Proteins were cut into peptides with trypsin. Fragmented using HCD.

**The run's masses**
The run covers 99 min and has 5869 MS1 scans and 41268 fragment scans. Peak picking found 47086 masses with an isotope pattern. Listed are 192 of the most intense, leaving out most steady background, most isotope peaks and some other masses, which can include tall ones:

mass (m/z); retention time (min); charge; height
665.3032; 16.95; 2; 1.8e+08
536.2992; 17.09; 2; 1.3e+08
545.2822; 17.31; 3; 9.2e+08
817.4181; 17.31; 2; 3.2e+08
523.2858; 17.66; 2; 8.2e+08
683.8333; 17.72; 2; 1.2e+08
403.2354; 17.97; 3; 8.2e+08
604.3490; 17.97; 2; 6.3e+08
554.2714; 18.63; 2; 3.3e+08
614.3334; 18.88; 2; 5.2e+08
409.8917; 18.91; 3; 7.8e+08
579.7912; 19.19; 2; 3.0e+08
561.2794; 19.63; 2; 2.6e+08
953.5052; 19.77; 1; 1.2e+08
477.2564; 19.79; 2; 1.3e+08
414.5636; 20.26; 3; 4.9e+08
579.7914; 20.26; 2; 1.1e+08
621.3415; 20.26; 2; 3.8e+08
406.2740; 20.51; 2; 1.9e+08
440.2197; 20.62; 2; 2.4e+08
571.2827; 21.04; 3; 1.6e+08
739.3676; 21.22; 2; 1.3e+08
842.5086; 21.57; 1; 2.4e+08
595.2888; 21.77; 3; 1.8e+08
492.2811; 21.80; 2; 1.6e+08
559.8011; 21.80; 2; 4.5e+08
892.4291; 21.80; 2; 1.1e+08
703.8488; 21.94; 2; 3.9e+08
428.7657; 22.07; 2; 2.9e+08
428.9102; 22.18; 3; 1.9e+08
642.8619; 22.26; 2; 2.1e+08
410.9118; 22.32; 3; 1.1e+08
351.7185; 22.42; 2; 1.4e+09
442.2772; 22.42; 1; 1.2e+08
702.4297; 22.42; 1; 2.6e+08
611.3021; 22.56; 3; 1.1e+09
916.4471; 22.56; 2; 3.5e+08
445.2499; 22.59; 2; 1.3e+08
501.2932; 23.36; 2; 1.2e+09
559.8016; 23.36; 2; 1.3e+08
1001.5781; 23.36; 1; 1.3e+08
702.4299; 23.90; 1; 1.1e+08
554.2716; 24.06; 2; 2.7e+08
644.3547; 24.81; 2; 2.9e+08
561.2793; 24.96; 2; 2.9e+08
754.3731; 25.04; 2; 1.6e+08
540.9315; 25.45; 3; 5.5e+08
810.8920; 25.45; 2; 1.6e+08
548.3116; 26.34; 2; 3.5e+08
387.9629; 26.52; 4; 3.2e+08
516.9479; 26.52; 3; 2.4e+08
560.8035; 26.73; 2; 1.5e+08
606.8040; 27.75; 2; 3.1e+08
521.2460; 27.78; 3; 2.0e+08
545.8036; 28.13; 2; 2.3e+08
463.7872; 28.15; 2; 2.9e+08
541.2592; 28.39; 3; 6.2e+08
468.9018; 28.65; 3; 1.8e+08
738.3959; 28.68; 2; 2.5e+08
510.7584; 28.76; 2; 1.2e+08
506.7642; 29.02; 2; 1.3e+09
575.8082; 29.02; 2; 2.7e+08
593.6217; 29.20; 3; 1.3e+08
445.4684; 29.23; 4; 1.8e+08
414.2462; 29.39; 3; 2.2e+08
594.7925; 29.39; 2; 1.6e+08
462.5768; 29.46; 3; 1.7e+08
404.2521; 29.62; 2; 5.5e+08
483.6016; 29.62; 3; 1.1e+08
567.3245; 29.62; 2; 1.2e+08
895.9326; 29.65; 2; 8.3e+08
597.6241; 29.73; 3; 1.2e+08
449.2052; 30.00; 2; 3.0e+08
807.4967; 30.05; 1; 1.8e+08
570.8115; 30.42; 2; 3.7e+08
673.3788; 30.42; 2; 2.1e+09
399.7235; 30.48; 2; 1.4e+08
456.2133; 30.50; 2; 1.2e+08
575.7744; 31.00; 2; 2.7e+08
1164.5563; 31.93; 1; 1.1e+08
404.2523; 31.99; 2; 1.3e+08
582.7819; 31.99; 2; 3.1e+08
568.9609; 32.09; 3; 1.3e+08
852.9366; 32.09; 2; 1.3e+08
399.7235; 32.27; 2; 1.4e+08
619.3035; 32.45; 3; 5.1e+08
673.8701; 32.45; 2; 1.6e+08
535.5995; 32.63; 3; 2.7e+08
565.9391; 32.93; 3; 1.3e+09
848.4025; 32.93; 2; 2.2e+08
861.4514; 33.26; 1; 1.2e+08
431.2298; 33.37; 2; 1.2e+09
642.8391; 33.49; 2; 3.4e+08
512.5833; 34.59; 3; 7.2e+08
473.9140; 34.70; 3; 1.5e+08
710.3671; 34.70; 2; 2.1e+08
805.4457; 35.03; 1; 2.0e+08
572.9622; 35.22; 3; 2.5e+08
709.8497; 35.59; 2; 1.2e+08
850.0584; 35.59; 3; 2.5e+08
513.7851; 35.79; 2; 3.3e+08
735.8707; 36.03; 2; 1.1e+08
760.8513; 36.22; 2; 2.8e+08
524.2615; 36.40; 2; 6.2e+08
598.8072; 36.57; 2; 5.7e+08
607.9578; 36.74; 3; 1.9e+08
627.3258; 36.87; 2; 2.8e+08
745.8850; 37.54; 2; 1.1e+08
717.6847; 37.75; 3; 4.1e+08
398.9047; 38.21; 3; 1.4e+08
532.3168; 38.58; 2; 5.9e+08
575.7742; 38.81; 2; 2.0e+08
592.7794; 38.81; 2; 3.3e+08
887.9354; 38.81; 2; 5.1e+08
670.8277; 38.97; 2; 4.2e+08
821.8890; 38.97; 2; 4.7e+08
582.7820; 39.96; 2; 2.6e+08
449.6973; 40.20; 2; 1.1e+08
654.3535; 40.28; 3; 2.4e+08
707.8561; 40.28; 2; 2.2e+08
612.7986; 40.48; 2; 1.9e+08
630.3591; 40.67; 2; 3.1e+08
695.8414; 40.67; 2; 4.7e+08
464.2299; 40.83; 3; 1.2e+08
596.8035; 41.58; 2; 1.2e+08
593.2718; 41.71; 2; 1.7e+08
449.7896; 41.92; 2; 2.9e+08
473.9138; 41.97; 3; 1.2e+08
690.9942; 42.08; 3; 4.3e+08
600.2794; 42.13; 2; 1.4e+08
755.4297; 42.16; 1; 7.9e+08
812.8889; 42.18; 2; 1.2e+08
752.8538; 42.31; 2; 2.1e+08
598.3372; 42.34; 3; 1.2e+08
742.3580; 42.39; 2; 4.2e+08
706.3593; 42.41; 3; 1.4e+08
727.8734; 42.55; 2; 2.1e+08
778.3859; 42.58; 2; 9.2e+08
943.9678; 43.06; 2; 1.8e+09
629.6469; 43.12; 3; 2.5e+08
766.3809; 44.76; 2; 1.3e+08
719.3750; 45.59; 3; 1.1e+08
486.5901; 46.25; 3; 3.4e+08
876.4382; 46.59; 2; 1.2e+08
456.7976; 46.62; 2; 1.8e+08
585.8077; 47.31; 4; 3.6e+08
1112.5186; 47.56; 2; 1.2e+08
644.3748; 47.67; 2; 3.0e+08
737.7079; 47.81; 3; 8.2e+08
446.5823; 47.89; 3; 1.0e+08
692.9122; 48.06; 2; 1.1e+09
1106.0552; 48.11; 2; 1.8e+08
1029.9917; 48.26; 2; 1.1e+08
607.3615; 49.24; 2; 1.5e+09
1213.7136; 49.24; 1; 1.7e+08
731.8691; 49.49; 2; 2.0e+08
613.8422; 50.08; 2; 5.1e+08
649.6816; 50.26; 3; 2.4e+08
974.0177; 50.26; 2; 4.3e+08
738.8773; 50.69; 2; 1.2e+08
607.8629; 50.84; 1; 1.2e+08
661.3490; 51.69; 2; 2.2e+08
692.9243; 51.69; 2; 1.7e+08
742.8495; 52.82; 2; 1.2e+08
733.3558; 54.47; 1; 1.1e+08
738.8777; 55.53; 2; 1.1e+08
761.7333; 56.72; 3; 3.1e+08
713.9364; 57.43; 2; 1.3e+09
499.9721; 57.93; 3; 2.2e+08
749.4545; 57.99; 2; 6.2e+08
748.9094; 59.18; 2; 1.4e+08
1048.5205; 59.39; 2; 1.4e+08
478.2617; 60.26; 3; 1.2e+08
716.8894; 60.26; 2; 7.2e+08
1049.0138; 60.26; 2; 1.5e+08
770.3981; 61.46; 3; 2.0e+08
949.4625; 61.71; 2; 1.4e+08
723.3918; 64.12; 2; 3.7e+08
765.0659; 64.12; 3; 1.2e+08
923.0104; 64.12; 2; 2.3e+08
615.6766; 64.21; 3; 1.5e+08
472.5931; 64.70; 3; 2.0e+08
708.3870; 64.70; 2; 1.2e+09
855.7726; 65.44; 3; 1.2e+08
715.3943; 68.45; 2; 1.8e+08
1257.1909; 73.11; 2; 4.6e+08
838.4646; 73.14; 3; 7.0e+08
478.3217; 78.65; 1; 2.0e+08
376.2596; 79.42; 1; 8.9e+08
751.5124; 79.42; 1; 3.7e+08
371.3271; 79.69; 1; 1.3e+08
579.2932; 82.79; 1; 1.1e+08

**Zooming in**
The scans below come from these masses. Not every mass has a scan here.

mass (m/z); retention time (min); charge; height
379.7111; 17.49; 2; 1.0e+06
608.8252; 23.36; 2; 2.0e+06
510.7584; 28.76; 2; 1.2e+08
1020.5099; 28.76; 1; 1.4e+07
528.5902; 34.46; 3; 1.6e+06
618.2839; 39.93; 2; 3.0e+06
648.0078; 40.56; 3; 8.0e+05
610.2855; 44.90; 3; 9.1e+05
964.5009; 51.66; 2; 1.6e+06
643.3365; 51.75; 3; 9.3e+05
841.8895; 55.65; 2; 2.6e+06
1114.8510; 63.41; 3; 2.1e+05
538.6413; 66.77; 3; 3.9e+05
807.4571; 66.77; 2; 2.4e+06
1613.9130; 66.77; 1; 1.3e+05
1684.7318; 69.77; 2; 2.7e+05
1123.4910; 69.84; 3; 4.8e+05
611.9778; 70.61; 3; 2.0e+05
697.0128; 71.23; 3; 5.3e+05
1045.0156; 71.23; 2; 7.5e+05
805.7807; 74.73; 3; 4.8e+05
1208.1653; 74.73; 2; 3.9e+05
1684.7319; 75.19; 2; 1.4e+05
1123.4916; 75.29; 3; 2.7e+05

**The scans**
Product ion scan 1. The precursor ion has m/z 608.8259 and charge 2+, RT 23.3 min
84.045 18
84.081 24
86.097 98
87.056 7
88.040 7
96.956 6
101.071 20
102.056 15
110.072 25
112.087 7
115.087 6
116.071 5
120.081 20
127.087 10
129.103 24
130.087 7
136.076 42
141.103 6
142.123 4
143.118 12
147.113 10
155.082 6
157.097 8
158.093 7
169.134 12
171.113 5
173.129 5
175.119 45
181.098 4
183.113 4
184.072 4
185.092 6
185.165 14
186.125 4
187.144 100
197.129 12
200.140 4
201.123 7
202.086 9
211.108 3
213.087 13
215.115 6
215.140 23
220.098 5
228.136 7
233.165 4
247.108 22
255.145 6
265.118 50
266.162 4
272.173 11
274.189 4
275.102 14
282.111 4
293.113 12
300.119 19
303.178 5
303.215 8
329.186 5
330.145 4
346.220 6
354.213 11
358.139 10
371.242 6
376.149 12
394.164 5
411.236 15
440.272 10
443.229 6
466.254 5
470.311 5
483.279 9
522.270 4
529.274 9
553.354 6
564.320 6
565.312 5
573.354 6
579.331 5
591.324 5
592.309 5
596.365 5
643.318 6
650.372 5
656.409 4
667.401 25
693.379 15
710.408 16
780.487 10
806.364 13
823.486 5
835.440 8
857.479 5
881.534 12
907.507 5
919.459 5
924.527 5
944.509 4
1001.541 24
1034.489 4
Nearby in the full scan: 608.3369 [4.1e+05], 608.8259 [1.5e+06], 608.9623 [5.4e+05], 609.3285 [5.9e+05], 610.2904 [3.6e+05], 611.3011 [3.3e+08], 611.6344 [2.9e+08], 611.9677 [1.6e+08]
Peptide call: EYTINLHK[+43.0058]R [90%]
Interpreted peaks:
- 86.097: imm L/I
- 265.118: a2
- 175.119: y1
- 136.076: imm Y
- 110.072: imm H
- 84.045: imm E-18
- 710.408: y5
- 102.056: a1
- 693.379: y5-17
- 275.102: b2-18
- 376.149: b3-18
- 293.113: b2
- 483.279: y3
- 158.093: y1-17
- 112.087: imm R-17
- 87.056: imm N
- 346.220: y2
- 596.365: y4
- 466.254: y3-17
- 394.164: b3
- 907.507: y7-17
- 823.486: y6
- 579.331: y4-17

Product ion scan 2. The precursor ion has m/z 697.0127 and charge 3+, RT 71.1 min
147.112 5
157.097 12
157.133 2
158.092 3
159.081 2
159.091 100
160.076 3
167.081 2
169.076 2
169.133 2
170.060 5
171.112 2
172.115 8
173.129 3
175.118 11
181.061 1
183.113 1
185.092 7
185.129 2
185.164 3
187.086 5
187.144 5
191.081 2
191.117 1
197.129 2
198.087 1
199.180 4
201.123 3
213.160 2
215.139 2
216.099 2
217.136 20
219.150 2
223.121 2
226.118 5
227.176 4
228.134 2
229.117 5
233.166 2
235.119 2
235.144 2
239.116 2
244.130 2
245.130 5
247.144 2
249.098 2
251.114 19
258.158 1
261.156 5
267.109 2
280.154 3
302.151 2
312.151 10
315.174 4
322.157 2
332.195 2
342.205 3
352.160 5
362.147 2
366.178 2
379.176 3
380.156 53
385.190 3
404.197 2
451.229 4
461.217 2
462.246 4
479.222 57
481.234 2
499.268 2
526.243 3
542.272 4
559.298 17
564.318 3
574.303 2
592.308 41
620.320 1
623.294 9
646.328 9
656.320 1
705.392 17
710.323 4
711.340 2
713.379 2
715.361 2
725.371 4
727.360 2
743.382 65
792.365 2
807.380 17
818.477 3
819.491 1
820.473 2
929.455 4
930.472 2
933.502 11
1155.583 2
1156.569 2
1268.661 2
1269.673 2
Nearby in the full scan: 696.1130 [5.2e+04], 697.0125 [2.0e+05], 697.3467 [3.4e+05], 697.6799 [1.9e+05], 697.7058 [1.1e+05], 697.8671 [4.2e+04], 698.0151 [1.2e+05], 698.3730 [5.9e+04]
Peptide call: [+42.0106]-AHEVILLDYWPSPFGM[+15.9949]R [99%]
Interpreted peaks:
- 159.091: imm W
- 743.382: y7-64
- 479.222: b4
- 380.156: b3
- 592.308: b5
- 251.114: b2
- 705.392: b6
- 807.380: y7
- 559.298: y5-64
- 157.097: int PS-28
- 175.118: y1
- 933.502: b8
- 312.151: y5^2
- 623.294: y5
- 646.328: y6-64
- 185.092: int PS
- 352.160: a3
- 229.117: int EV
- 245.130: int PF
- 227.176: int IL
- 929.455: y8-64
- 451.229: a4
- 315.174: y3-64
- 462.246: y4-64
- 199.180: int IL-28
- 710.323: y6
- 526.243: y4
- 185.164: int VI-28
- 818.477: b7
- 201.123: int EV-28
- 158.092: y1-17
- 379.176: y3
- 280.154: y5-64^2
- 267.109: int HE
- 167.081: int PS-18
- 213.160: int VI
- 302.151: int PFG
- 366.178: int HEV
- 404.197: y7^2
- 574.303: b5-18
- 461.217: b4-18
- 362.147: b3-18
- 322.157: y2
- 223.121: a2
- 249.098: int HE-18
- 258.158: y2-64

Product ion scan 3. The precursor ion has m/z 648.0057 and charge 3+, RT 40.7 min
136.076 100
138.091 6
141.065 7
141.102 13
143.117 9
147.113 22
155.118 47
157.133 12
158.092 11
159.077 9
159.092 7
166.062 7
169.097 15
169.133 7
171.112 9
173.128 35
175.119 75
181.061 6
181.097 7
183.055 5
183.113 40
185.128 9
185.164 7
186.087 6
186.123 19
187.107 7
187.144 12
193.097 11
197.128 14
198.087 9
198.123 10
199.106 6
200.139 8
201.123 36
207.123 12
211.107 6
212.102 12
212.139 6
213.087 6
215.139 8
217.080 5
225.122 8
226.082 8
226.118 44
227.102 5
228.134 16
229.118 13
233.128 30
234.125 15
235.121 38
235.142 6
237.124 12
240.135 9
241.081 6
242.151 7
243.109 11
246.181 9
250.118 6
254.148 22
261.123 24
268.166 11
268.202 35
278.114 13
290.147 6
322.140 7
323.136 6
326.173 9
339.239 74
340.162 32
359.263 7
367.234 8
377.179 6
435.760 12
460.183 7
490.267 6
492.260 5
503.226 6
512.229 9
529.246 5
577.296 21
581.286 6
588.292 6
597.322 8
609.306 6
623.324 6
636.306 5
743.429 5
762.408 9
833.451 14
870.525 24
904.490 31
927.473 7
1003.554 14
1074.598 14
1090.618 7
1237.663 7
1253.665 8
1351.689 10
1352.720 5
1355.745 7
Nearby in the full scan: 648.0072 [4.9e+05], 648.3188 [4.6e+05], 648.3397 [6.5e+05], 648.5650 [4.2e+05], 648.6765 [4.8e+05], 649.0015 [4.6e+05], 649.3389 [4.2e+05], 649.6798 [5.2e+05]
Peptide call: VEPYVTYGYPNLK[+57.0215]SVR [35%]
Interpreted peaks:
- 136.076: imm Y
- 175.119: y1
- 201.123: a2
- 870.525: y7
- 229.118: b2
- 435.760: y7^2
- 158.092: y1-17
- 326.173: b3
- 1253.665: y10
- 322.140: int TYG
- 1090.618: y9
- 211.107: b2-18
- 588.292: b5

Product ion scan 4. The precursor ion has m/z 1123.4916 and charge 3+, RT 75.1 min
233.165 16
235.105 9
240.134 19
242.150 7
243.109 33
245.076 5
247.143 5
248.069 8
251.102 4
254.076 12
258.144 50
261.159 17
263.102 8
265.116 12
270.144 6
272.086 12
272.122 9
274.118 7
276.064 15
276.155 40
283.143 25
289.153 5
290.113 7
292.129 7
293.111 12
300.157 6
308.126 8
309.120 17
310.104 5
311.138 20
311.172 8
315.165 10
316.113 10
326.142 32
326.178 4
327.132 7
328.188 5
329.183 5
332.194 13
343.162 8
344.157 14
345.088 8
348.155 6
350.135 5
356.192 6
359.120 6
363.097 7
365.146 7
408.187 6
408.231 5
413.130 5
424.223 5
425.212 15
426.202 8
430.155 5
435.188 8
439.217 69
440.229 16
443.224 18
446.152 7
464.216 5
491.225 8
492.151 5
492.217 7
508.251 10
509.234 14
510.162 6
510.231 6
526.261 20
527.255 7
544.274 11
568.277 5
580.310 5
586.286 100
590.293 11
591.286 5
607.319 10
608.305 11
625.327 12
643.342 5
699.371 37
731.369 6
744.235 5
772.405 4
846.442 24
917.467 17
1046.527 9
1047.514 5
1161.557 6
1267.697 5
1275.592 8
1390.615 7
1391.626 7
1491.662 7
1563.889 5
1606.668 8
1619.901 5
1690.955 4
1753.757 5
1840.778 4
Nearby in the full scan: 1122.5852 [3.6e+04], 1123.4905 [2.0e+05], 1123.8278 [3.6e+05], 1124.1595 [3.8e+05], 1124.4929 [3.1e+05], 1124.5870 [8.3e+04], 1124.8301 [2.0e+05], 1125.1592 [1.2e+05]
Peptide call: SLNQTVFGSYGVDC[+57.0215]SFDTDNDEAFIFYEK [99%]
Interpreted peaks:
- 586.286: y4
- 439.217: y3
- 258.144: y2-18
- 276.155: y2
- 699.371: y5
- 243.109: int NQ
- 283.143: int FY-28
- 846.442: y6
- 311.138: int FY
- 526.261: b5-18
- 443.224: b4
- 917.467: y7
- 261.159: int FI
- 233.165: int FI-28
- 425.212: b4-18
- 276.064: int DC[+57.0215]
- 344.157: int NQT
- 332.194: int AFI
- 265.116: int YE-28
- 625.327: b6-18
- 293.111: int YE
- 544.274: b5
- 315.165: b3
- 316.113: int DEA
- 272.122: int GVD
- 235.105: int SF
- 1046.527: y8
- 248.069: int C[+57.0215]S
- 426.202: b4-17
- 1275.592: y10
- 1606.668: y13
- 311.172: int QTV-18
- 435.188: int YGVD
- 263.102: int FD
- 308.126: int GSY
- 345.088: int DC[+57.0215]S-18
- 446.152: int DTDN
- 292.129: int FGS
- 1391.626: y11 iso1
- 1390.615: y11
- 527.255: b5-17
- 274.118: int FGS-18
- 290.113: int GSY-18
- 1491.662: y12
- 365.146: int GSYG
- 363.097: int DC[+57.0215]S
- 356.192: int LNQ
- 348.155: int EAF
- 1161.557: y9
- 359.120: int NDE
- 510.162: int DC[+57.0215]SF
- 247.143: int VF
- 424.223: int IFY
- 430.155: int NDEA
- 245.076: int DE
- 643.342: b6
- 568.277: y4-18
- 350.135: int SFD
- 329.183: int QTV
- 1753.757: y14
- 251.102: int SY
- 1840.778: y15
- 772.405: b7-18

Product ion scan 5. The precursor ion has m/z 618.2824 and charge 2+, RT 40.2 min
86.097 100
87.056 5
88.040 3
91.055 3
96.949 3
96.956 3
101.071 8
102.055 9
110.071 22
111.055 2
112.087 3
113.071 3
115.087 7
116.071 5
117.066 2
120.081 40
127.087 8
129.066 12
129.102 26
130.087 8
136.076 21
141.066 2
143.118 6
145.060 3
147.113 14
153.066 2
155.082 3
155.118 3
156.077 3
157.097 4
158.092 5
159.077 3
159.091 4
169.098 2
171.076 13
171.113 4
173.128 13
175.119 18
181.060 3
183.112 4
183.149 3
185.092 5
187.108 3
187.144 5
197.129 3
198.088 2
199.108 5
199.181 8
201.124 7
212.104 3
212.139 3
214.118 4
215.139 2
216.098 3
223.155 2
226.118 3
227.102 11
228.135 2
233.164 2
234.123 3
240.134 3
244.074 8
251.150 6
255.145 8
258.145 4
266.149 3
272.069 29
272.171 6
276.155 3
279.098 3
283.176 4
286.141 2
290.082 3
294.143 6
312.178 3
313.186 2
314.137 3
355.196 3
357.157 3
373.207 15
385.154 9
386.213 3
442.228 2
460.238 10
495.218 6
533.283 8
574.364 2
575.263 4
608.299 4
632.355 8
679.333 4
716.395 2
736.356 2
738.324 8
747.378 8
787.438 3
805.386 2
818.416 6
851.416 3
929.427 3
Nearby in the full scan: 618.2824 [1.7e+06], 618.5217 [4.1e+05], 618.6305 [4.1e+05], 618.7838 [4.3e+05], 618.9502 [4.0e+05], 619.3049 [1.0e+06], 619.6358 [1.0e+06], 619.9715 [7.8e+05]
Peptide call: [-17.0265]-QC[+57.0215]LIYDSPEK [99%]
Interpreted peaks:
- 86.097: imm L/I
- 272.069: b2
- 129.102: y1-18
- 136.076: imm Y
- 373.207: y3
- 147.113: y1
- 460.238: y4
- 102.055: imm E
- 385.154: b3
- 101.071: imm Q
- 738.324: y6
- 244.074: a2
- 130.087: y1-17
- 575.263: y5
- 258.145: y2-18
- 851.416: y7
- 357.157: a3
- 88.040: imm D
- 355.196: y3-18
- 276.155: y2
- 442.228: y4-18

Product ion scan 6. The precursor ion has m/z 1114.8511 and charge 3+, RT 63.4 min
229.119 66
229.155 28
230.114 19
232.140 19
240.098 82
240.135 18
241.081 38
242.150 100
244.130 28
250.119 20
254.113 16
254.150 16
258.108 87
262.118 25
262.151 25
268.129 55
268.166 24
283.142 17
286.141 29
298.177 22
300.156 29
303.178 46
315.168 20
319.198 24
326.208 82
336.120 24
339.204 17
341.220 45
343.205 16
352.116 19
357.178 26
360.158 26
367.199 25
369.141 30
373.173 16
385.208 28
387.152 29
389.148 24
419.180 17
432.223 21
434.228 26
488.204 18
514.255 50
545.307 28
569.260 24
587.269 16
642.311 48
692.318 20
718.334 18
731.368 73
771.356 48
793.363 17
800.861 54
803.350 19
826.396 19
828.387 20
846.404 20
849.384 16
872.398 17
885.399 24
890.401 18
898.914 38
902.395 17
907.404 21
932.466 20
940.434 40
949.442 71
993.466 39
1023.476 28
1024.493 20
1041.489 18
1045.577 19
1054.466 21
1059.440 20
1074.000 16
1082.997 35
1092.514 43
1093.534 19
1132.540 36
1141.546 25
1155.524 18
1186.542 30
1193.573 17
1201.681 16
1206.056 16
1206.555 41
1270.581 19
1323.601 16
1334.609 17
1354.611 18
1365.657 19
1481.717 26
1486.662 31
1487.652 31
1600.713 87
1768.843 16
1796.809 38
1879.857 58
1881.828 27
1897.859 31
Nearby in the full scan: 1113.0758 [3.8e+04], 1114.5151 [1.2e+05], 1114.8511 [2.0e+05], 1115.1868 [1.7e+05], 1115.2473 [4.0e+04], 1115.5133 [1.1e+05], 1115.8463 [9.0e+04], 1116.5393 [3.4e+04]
Peptide call: LSGDDVGELHYHYNPVTPSTVEQEMVEAAGP with an M+1 precursor [98%]
Interpreted peaks:
- 1600.713: b14
- 949.442: b17^2
- 1879.857: b17-18
- 268.129: int VGE-18
- 800.861: b14^2
- 514.255: int PSTVE
- 642.311: int PSTVEQ
- 1206.555: b22^2 iso1
- 940.434: b17-18^2
- 898.914: b16^2
- 1796.809: b16
- 1132.540: b21-18^2
- 1082.997: b20-18^2
- 1486.662: b13
- 1897.859: b17
- 1186.542: b11
- 369.141: int EQE-18
- 387.152: int EQE
- 300.156: int GEL
- 286.141: int VGE
- 244.130: y3
- 1023.476: b10
- 385.208: int VTPS
- 357.178: int VEQ
- 360.158: int EMV
- 1141.546: b21^2
- 389.148: int QEM
- 569.260: b6-18
- 298.177: int PVT
- 315.168: y4
- 488.204: b5
- 1041.489: b19^2
- 890.401: b16-17^2
- 240.135: b3-18
- 1334.609: b24^2
- 849.384: b15^2
- 1768.843: a16
- 1206.056: b22^2
- 587.269: b6
- 1323.601: b12
- 373.173: b4

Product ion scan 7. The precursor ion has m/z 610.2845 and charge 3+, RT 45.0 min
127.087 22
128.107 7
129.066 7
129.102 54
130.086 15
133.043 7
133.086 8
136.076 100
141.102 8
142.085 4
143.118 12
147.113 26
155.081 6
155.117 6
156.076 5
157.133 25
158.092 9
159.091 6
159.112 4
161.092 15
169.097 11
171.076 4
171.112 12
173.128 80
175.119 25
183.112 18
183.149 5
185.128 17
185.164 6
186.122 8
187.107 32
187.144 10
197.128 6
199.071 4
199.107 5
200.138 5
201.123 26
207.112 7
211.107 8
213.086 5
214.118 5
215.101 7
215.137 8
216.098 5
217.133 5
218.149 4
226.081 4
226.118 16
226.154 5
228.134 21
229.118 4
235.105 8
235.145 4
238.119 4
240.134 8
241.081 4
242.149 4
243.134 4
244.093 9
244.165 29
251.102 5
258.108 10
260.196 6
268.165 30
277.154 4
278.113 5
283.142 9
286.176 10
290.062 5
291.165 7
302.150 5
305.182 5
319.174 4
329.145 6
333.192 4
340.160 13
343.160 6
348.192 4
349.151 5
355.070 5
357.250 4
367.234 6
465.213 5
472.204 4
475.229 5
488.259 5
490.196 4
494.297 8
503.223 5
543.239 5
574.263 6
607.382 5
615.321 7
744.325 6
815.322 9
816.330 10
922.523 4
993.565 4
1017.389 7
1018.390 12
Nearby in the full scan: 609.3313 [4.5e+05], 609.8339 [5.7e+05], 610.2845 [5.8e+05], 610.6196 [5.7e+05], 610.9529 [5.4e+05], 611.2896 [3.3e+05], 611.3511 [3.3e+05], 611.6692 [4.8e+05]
Peptide call: DVQEAC[+57.0215]VYDQYTLPK [80%]
Interpreted peaks:
- 136.076: imm Y
- 129.102: y1-18
- 187.107: a2
- 244.165: y2
- 147.113: y1
- 130.086: y1-17
- 215.101: b2
- 133.043: imm C(cam)
- 329.145: int QEA
- 343.160: b3
- 543.239: b5
- 226.154: y2-18
- 472.204: b4
- 357.250: y3

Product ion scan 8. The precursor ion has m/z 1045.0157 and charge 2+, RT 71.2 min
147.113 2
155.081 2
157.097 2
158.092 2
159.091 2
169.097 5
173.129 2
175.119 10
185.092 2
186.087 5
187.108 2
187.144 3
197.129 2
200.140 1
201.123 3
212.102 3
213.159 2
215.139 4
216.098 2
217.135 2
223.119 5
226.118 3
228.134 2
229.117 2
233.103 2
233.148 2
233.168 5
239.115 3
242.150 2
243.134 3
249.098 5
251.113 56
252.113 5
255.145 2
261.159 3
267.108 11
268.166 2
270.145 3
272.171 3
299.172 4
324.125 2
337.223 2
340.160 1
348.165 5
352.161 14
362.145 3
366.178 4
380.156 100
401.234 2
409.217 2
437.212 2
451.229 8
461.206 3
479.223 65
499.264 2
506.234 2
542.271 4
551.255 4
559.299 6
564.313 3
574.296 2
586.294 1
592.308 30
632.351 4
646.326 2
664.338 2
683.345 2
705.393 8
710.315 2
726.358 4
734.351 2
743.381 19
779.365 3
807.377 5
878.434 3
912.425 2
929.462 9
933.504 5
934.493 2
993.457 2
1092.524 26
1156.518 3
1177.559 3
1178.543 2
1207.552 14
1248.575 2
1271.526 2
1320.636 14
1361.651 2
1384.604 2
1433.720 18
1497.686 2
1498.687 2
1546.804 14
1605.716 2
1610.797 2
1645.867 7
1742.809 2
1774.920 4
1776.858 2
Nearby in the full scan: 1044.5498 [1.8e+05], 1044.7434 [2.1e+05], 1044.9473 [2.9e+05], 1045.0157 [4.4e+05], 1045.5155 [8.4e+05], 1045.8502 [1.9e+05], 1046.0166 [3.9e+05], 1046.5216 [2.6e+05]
The same neutral mass as scan 2, at another charge and at about the same time. Shared peaks include scan 2's b2, b3, b4, b5, b6, b8, y1 and y7.
Peptide call: [+42.0106]-AHEVILLDYWPSPFGM[+15.9949]R [99%]
Interpreted peaks:
- 380.156: b3
- 479.223: b4
- 251.113: b2
- 592.308: b5
- 1092.524: y9-64
- 743.381: y7-64
- 1433.720: y12-64
- 1320.636: y11-64
- 1207.552: y10-64
- 352.161: a3
- 1546.804: y13-64
- 267.108: int HE
- 175.119: y1
- 929.462: y8-64
- 705.393: b6
- 451.229: a4
- 1645.867: y14-64
- 559.299: y5-64
- 933.504: b8
- 348.165: int HEV-18
- 223.119: a2
- 807.377: y7
- 249.098: int HE-18
- 366.178: int HEV
- 1774.920: y15-64
- 362.145: b3-18
- 1156.518: y9
- 239.115: int HE-28
- 564.313: a5
- 201.123: int EV-28
- 159.091: imm W
- 574.296: b5-18
- 1610.797: y13
- 213.159: int VI
- 229.117: int EV
- 185.092: int PS
- 158.092: y1-17
- 233.103: b2-18
- 157.097: int PS-28
- 993.457: y8
- 646.326: y6-64

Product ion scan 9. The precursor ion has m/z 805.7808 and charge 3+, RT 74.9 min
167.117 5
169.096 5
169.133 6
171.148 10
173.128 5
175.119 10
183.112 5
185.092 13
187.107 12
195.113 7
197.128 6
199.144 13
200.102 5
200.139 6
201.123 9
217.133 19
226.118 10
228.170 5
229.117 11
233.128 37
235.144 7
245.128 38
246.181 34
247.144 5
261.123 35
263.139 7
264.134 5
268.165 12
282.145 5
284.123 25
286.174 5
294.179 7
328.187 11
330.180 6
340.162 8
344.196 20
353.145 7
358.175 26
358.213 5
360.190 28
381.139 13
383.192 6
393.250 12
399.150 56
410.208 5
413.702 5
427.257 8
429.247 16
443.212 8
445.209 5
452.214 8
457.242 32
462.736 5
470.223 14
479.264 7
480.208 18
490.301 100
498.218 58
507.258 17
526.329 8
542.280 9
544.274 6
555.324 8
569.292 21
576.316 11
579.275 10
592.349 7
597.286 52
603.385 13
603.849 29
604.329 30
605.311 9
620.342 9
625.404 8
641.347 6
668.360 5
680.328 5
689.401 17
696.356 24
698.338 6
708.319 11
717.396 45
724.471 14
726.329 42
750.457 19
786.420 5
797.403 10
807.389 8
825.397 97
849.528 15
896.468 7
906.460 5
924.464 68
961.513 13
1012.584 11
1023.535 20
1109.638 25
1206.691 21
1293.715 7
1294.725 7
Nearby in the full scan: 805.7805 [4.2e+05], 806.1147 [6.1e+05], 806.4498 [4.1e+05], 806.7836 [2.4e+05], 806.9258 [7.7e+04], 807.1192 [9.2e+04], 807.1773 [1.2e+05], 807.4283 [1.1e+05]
Peptide call: VPGEDVVEVVVSPPYVFLPFVK [99%]
Interpreted peaks:
- 490.301: y4
- 825.397: b8
- 924.464: b9
- 498.218: b5
- 399.150: int PGED
- 597.286: b6
- 717.396: int PPYVFL
- 245.128: int PF
- 233.128: int PY-28
- 261.123: int PY
- 246.181: y2
- 457.242: int PPYV
- 603.849: y10^2
- 360.190: int PYV
- 358.175: int PPY
- 284.123: int PGE
- 1109.638: y9
- 696.356: b7
- 569.292: a6
- 1206.691: y10
- 1023.535: b10
- 344.196: int PFV
- 750.457: y6
- 217.133: int PF-28
- 480.208: b5-18
- 507.258: int PYVF
- 849.528: y7
- 470.223: a5
- 185.092: int SP
- 603.385: y5
- 199.144: int VV
- 187.107: int VS
- 268.165: int VVS-18
- 393.250: y3
- 229.117: int VE
- 1012.584: y8
- 328.187: int VVE
- 579.275: b6-18
- 171.148: int VV-28
- 797.403: a8
- 620.342: int PYVFL
- 201.123: int VE-28
- 443.212: int EDVV
- 807.389: b8-18
- 427.257: int VVEV
- 555.324: y9^2
- 1294.725: y11 iso1
- 195.113: int PP
- 235.144: int YV-28
- 1293.715: y11
- 263.139: int YV
- 896.468: a9
- 197.128: b2
- 383.192: b4
- 169.133: a2
- 228.170: y2-18
- 286.174: int VVS
- 668.360: a7
- 247.144: int VF
- 282.145: int SPP
- 169.096: int VS-18
- 906.460: b9-18
- 445.209: int SPPY
- 264.134: int SPP-18
- 167.117: int PP-28
- 410.208: int YVF
- 358.213: int FLP

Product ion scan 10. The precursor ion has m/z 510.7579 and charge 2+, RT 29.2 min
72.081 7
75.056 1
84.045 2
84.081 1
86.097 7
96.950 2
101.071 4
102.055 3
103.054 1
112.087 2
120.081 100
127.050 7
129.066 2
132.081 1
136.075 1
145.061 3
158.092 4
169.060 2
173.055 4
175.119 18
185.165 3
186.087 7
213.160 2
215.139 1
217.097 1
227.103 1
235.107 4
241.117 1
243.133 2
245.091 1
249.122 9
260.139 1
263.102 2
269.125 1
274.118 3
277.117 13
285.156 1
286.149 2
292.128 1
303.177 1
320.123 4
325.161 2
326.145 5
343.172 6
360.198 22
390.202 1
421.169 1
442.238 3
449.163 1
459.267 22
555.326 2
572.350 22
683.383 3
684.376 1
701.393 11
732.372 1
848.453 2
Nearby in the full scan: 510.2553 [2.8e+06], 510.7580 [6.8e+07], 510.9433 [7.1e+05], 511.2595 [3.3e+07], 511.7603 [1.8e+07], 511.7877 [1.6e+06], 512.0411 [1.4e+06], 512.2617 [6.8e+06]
Peptide call: GDFELVGQR [99%]
Interpreted peaks:
- 120.081: imm F
- 572.350: y5
- 360.198: y3
- 459.267: y4
- 175.119: y1
- 277.117: int FE
- 701.393: y6
- 249.122: int FE-28
- 86.097: imm L/I
- 186.087: int GQ
- 72.081: imm V
- 343.172: y3-17
- 235.107: int DF-28
- 101.071: imm Q
- 173.055: b2
- 320.123: b3
- 158.092: y1-17
- 102.055: imm E
- 185.165: int LV-28
- 145.061: a2
- 442.238: y4-17
- 683.383: y6-18
- 84.045: imm E-18
- 286.149: y2-17
- 112.087: imm R-17
- 213.160: int LV
- 848.453: y7
- 243.133: int EL
- 263.102: int DF
- 555.326: y5-17
- 449.163: b4
- 215.139: int EL-28
- 303.177: y2
- 292.128: a3
- 421.169: a4
- 285.156: int VGQ
- 390.202: int FEL

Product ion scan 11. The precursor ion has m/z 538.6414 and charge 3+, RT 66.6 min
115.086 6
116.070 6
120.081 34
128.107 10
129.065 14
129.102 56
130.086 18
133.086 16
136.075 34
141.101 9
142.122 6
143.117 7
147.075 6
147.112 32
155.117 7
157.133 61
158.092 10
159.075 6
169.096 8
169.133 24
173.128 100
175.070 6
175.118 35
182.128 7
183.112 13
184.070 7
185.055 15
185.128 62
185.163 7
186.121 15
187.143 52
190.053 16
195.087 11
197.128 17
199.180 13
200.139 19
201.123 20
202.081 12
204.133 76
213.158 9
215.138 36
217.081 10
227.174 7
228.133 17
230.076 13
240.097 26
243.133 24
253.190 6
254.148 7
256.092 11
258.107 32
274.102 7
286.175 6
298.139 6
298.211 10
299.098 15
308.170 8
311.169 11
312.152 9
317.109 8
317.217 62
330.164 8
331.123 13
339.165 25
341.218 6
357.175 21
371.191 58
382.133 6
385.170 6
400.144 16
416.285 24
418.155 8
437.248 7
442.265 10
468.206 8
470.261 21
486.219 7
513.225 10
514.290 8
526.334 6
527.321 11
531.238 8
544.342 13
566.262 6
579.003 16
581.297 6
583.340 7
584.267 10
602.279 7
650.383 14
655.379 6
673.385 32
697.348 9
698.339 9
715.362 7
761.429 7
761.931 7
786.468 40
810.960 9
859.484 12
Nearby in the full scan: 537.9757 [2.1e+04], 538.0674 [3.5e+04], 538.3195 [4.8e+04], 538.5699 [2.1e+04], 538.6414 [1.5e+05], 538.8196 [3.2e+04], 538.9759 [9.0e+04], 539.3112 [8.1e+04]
Peptide call: IALTDNSIIEQVLGK [99%]
Interpreted peaks:
- 204.133: y2
- 185.128: b2
- 317.217: y3
- 157.133: a2
- 371.191: int IEQ
- 129.102: y1-18
- 786.468: y7
- 673.385: y6
- 147.112: y1
- 339.165: int EQV-18
- 416.285: y4
- 357.175: int EQV
- 470.261: int IEQV
- 130.086: y1-17
- 299.098: int DNS-18
- 186.121: y2-18
- 544.342: y5
- 331.123: int TDN
- 527.321: y5-17
- 298.211: b3
- 697.348: b7-18
- 698.339: b7-17
- 312.152: int LTD-18
- 317.109: int DNS
- 418.155: int TDNS
- 514.290: b5
- 330.164: int LTD
- 715.362: b7
- 655.379: y6-18
- 341.218: int QVL
- 286.175: int ALT

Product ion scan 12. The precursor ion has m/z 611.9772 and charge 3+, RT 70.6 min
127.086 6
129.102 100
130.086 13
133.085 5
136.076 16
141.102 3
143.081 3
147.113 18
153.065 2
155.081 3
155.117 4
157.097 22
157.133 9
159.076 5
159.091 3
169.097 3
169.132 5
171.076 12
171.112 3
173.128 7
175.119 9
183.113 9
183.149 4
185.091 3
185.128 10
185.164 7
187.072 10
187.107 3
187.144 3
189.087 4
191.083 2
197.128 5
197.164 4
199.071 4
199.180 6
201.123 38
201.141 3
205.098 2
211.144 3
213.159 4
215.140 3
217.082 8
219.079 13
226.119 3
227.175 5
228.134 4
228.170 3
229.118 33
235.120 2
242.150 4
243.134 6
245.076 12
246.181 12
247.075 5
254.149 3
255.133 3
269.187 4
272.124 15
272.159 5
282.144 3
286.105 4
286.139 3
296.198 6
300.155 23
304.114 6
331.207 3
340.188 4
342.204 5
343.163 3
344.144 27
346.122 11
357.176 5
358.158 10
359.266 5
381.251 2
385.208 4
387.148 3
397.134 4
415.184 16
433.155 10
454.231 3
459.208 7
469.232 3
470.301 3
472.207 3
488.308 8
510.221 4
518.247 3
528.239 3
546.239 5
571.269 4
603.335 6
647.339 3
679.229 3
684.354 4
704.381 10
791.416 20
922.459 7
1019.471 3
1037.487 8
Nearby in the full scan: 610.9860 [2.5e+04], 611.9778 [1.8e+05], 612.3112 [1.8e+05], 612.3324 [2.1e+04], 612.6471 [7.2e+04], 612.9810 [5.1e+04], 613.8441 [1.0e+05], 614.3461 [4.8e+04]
Peptide call: unassigned

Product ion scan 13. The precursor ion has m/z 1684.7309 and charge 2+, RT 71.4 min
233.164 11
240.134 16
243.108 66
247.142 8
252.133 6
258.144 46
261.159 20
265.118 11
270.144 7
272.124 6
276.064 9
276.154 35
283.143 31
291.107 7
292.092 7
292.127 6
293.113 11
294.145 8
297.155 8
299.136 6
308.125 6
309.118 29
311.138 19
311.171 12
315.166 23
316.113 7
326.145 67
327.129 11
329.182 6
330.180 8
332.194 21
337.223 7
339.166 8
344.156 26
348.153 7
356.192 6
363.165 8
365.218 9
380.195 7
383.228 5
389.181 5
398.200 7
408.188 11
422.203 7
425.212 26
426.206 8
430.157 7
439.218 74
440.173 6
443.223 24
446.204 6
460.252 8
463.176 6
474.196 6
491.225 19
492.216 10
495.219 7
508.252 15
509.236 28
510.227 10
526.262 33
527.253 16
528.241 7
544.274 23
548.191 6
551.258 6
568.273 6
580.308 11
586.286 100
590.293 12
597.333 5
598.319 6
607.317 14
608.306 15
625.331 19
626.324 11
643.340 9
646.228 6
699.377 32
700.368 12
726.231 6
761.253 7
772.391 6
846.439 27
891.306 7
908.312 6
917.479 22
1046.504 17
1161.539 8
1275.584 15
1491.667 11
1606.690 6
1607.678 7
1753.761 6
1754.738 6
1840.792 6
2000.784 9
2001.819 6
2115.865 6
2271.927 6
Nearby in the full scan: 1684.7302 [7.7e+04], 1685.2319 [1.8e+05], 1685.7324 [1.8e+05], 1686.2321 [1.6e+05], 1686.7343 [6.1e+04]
Same neutral mass as scan 4, at another charge, but 4 min earlier. The peaks in common include that scan's y7, y8, y9, y10, y12, y13, y14 and y15.
Peptide call: SLNQTVFGSYGVDC[+57.0215]SFDTDNDEAFIFYEK [99%]
Interpreted peaks:
- 586.286: y4
- 439.218: y3
- 326.145: int NQT-18
- 243.108: int NQ
- 258.144: y2-18
- 276.154: y2
- 526.262: b5-18
- 699.377: y5
- 283.143: int FY-28
- 846.439: y6
- 425.212: b4-18
- 344.156: int NQT
- 443.223: b4
- 315.166: b3
- 544.274: b5
- 917.479: y7
- 332.194: int AFI
- 261.159: int FI
- 311.138: int FY
- 625.331: b6-18
- 1046.504: y8
- 527.253: b5-17
- 1275.584: y10
- 311.171: int QTV-18
- 626.324: b6-17
- 1491.667: y12
- 265.118: int YE-28
- 293.113: int YE
- 233.164: int FI-28
- 276.064: int DC[+57.0215]
- 2000.784: y16
- 643.340: b6
- 1161.539: y9
- 247.142: int VF
- 297.155: b3-18
- 426.206: b4-17
- 316.113: int DEA
- 348.153: int EAF
- 430.157: int NDEA
- 772.391: b7-18
- 308.125: int GSY
- 1606.690: y13
- 292.127: int FGS
- 1840.792: y15
- 356.192: int LNQ
- 1753.761: y14
- 2271.927: y19
- 329.182: int QTV
- 568.273: y4-18
- 272.124: int GVD
- 2115.865: y17

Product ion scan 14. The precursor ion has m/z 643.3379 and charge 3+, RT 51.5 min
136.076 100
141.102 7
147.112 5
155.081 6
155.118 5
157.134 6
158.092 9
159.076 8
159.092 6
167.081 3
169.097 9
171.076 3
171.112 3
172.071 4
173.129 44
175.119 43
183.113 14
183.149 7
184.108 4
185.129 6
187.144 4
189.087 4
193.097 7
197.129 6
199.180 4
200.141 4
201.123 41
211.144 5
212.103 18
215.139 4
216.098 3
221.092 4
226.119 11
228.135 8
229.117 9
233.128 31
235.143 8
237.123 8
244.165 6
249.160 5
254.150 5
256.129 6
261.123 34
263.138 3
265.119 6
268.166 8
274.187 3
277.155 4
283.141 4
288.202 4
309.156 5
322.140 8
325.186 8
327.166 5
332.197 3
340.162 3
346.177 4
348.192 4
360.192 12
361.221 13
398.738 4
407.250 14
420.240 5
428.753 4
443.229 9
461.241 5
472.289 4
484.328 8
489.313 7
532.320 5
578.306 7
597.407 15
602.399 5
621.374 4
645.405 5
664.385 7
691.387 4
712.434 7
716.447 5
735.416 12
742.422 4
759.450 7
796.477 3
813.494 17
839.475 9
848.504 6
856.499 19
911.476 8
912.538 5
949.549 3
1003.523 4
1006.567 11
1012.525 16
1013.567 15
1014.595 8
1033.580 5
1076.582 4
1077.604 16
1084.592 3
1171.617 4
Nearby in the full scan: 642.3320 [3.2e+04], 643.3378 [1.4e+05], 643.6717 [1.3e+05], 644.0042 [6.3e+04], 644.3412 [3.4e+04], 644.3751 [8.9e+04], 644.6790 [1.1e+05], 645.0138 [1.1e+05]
Peptide call: VEPYVTYGYPNLK[+43.0058]SVR [85%]
Interpreted peaks:
- 136.076: imm Y
- 175.119: y1
- 201.123: a2
- 856.499: y7
- 361.221: y3
- 360.192: int PYV
- 229.117: b2
- 158.092: y1-17
- 839.475: y7-17
- 322.140: int TYG
- 325.186: int PNL
- 759.450: y6
- 645.405: y5
- 532.320: y4
- 461.241: int PYVT
- 420.240: y7-17^2
- 428.753: y7^2
- 1076.582: y9
- 742.422: y6-17
- 274.187: y2

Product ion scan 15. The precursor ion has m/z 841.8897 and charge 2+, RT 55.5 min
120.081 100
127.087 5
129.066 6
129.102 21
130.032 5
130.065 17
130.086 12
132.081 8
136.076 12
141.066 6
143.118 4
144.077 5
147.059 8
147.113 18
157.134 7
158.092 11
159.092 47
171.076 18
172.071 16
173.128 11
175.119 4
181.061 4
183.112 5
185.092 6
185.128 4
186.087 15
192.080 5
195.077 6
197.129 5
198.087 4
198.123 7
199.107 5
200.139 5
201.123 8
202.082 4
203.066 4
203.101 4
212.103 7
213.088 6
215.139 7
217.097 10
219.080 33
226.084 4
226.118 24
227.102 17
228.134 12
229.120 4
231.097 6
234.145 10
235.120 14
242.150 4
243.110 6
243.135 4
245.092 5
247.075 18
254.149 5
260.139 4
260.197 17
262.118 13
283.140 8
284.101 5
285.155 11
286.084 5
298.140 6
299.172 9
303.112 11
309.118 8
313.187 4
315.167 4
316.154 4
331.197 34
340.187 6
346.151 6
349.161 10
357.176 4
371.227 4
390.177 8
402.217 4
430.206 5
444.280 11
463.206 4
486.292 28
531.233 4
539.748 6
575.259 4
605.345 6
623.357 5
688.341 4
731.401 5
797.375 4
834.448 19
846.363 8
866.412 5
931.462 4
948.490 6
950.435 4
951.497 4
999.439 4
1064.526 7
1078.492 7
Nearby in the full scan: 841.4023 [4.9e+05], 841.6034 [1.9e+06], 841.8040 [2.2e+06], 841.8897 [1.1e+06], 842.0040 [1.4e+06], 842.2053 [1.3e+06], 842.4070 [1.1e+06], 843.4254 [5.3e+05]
Peptide call: DMFPQGFETADLPSK [99%]
Interpreted peaks:
- 120.081: imm F
- 331.197: y3
- 219.080: a2
- 129.102: y1-18
- 247.075: b2
- 147.113: y1
- 130.086: y1-17
- 444.280: y4
- 234.145: y2
- 283.140: int PQG
- 1064.526: y10
- 430.206: int FPQG
- 313.187: y3-18
Further peaks fit a co-eluting peptide: FNQC[+57.0215]QLDTINALEPDHRVESEAGLTETWNPNHPELK (5+, m/z 841.40): y2 260.197, b2 262.118, b3 390.177, y4 486.292, y7 834.448, y8 948.490

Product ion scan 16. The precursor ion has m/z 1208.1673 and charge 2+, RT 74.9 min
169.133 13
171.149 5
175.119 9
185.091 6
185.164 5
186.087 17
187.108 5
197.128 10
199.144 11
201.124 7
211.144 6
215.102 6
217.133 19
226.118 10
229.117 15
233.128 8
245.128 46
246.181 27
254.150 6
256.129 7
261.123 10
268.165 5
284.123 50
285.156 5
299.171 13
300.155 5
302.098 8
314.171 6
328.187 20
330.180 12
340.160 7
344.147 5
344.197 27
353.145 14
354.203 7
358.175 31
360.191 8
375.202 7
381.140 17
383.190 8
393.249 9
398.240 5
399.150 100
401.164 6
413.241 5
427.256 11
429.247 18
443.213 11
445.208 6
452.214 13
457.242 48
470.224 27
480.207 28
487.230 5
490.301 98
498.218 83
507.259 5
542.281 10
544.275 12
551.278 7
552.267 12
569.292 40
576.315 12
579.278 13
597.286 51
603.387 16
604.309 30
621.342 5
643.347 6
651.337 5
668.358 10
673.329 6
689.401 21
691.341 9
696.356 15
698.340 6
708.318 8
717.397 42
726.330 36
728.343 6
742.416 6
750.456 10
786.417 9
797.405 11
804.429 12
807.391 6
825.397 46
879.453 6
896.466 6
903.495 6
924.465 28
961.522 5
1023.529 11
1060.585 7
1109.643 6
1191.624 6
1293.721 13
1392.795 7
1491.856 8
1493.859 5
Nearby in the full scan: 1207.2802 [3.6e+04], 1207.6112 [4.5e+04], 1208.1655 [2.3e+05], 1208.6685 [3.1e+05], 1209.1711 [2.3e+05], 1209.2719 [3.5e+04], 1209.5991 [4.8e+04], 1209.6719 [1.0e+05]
Same neutral mass as scan 9, in a different charge state and at about the same time. Recurring here: scan 9's b10, y2, y3, y4, y5, y6, y9 and y11.
Peptide call: VPGEDVVEVVVSPPYVFLPFVK [99%]
Interpreted peaks:
- 399.150: int PGED
- 490.301: y4
- 498.218: b5
- 597.286: b6
- 284.123: int PGE
- 457.242: int PPYV
- 825.397: b8
- 717.397: int PPYVFL
- 569.292: a6
- 358.175: int PPY
- 604.309: int PPYVF
- 924.465: b9
- 480.207: b5-18
- 246.181: y2
- 344.197: int PFV
- 470.224: a5
- 328.187: int VVE
- 603.387: y5
- 696.356: b7
- 169.133: a2
- 579.278: b6-18
- 1293.721: y11
- 1023.529: b10
- 443.213: int EDVV
- 797.405: a8
- 427.256: int VVEV
- 197.128: b2
- 668.358: a7
- 750.456: y6
- 393.249: y3
- 383.190: b4
- 360.191: int PYV
- 302.098: int GED
- 1491.856: y13
- 1392.795: y12
- 445.208: int SPPY
- 314.171: int DVV
- 896.466: a9
- 1109.643: y9
- 254.150: b3
- 401.164: int GEDV
- 807.391: b8-18
- 1191.624: b12-18
- 344.147: int EDV
- 507.259: int PYVF

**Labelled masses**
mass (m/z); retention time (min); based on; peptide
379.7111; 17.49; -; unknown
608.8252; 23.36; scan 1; EYTINLHK[+43.0058]R
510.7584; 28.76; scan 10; GDFELVGQR
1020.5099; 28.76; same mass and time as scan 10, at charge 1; GDFELVGQR
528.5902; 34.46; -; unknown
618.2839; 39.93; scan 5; [-17.0265]-QC[+57.0215]LIYDSPEK
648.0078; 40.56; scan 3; VEPYVTYGYPNLK[+57.0215]SVR (only a guess)
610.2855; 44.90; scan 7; DVQEAC[+57.0215]VYDQYTLPK (uncertain)
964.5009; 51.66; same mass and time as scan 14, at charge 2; VEPYVTYGYPNLK[+43.0058]SVR
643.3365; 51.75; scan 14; VEPYVTYGYPNLK[+43.0058]SVR
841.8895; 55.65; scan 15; DMFPQGFETADLPSK
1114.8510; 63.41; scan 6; LSGDDVGELHYHYNPVTPSTVEQEMVEAAGP with an M+1 precursor
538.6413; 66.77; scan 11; IALTDNSIIEQVLGK
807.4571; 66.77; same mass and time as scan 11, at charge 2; IALTDNSIIEQVLGK
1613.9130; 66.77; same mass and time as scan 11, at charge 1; IALTDNSIIEQVLGK
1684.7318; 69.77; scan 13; SLNQTVFGSYGVDC[+57.0215]SFDTDNDEAFIFYEK
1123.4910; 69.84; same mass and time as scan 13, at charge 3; SLNQTVFGSYGVDC[+57.0215]SFDTDNDEAFIFYEK
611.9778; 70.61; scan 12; unknown
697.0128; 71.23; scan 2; [+42.0106]-AHEVILLDYWPSPFGM[+15.9949]R
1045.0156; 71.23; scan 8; [+42.0106]-AHEVILLDYWPSPFGM[+15.9949]R
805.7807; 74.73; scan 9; VPGEDVVEVVVSPPYVFLPFVK
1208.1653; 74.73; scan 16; VPGEDVVEVVVSPPYVFLPFVK
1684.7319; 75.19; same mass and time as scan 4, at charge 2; SLNQTVFGSYGVDC[+57.0215]SFDTDNDEAFIFYEK
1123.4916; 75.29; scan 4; SLNQTVFGSYGVDC[+57.0215]SFDTDNDEAFIFYEK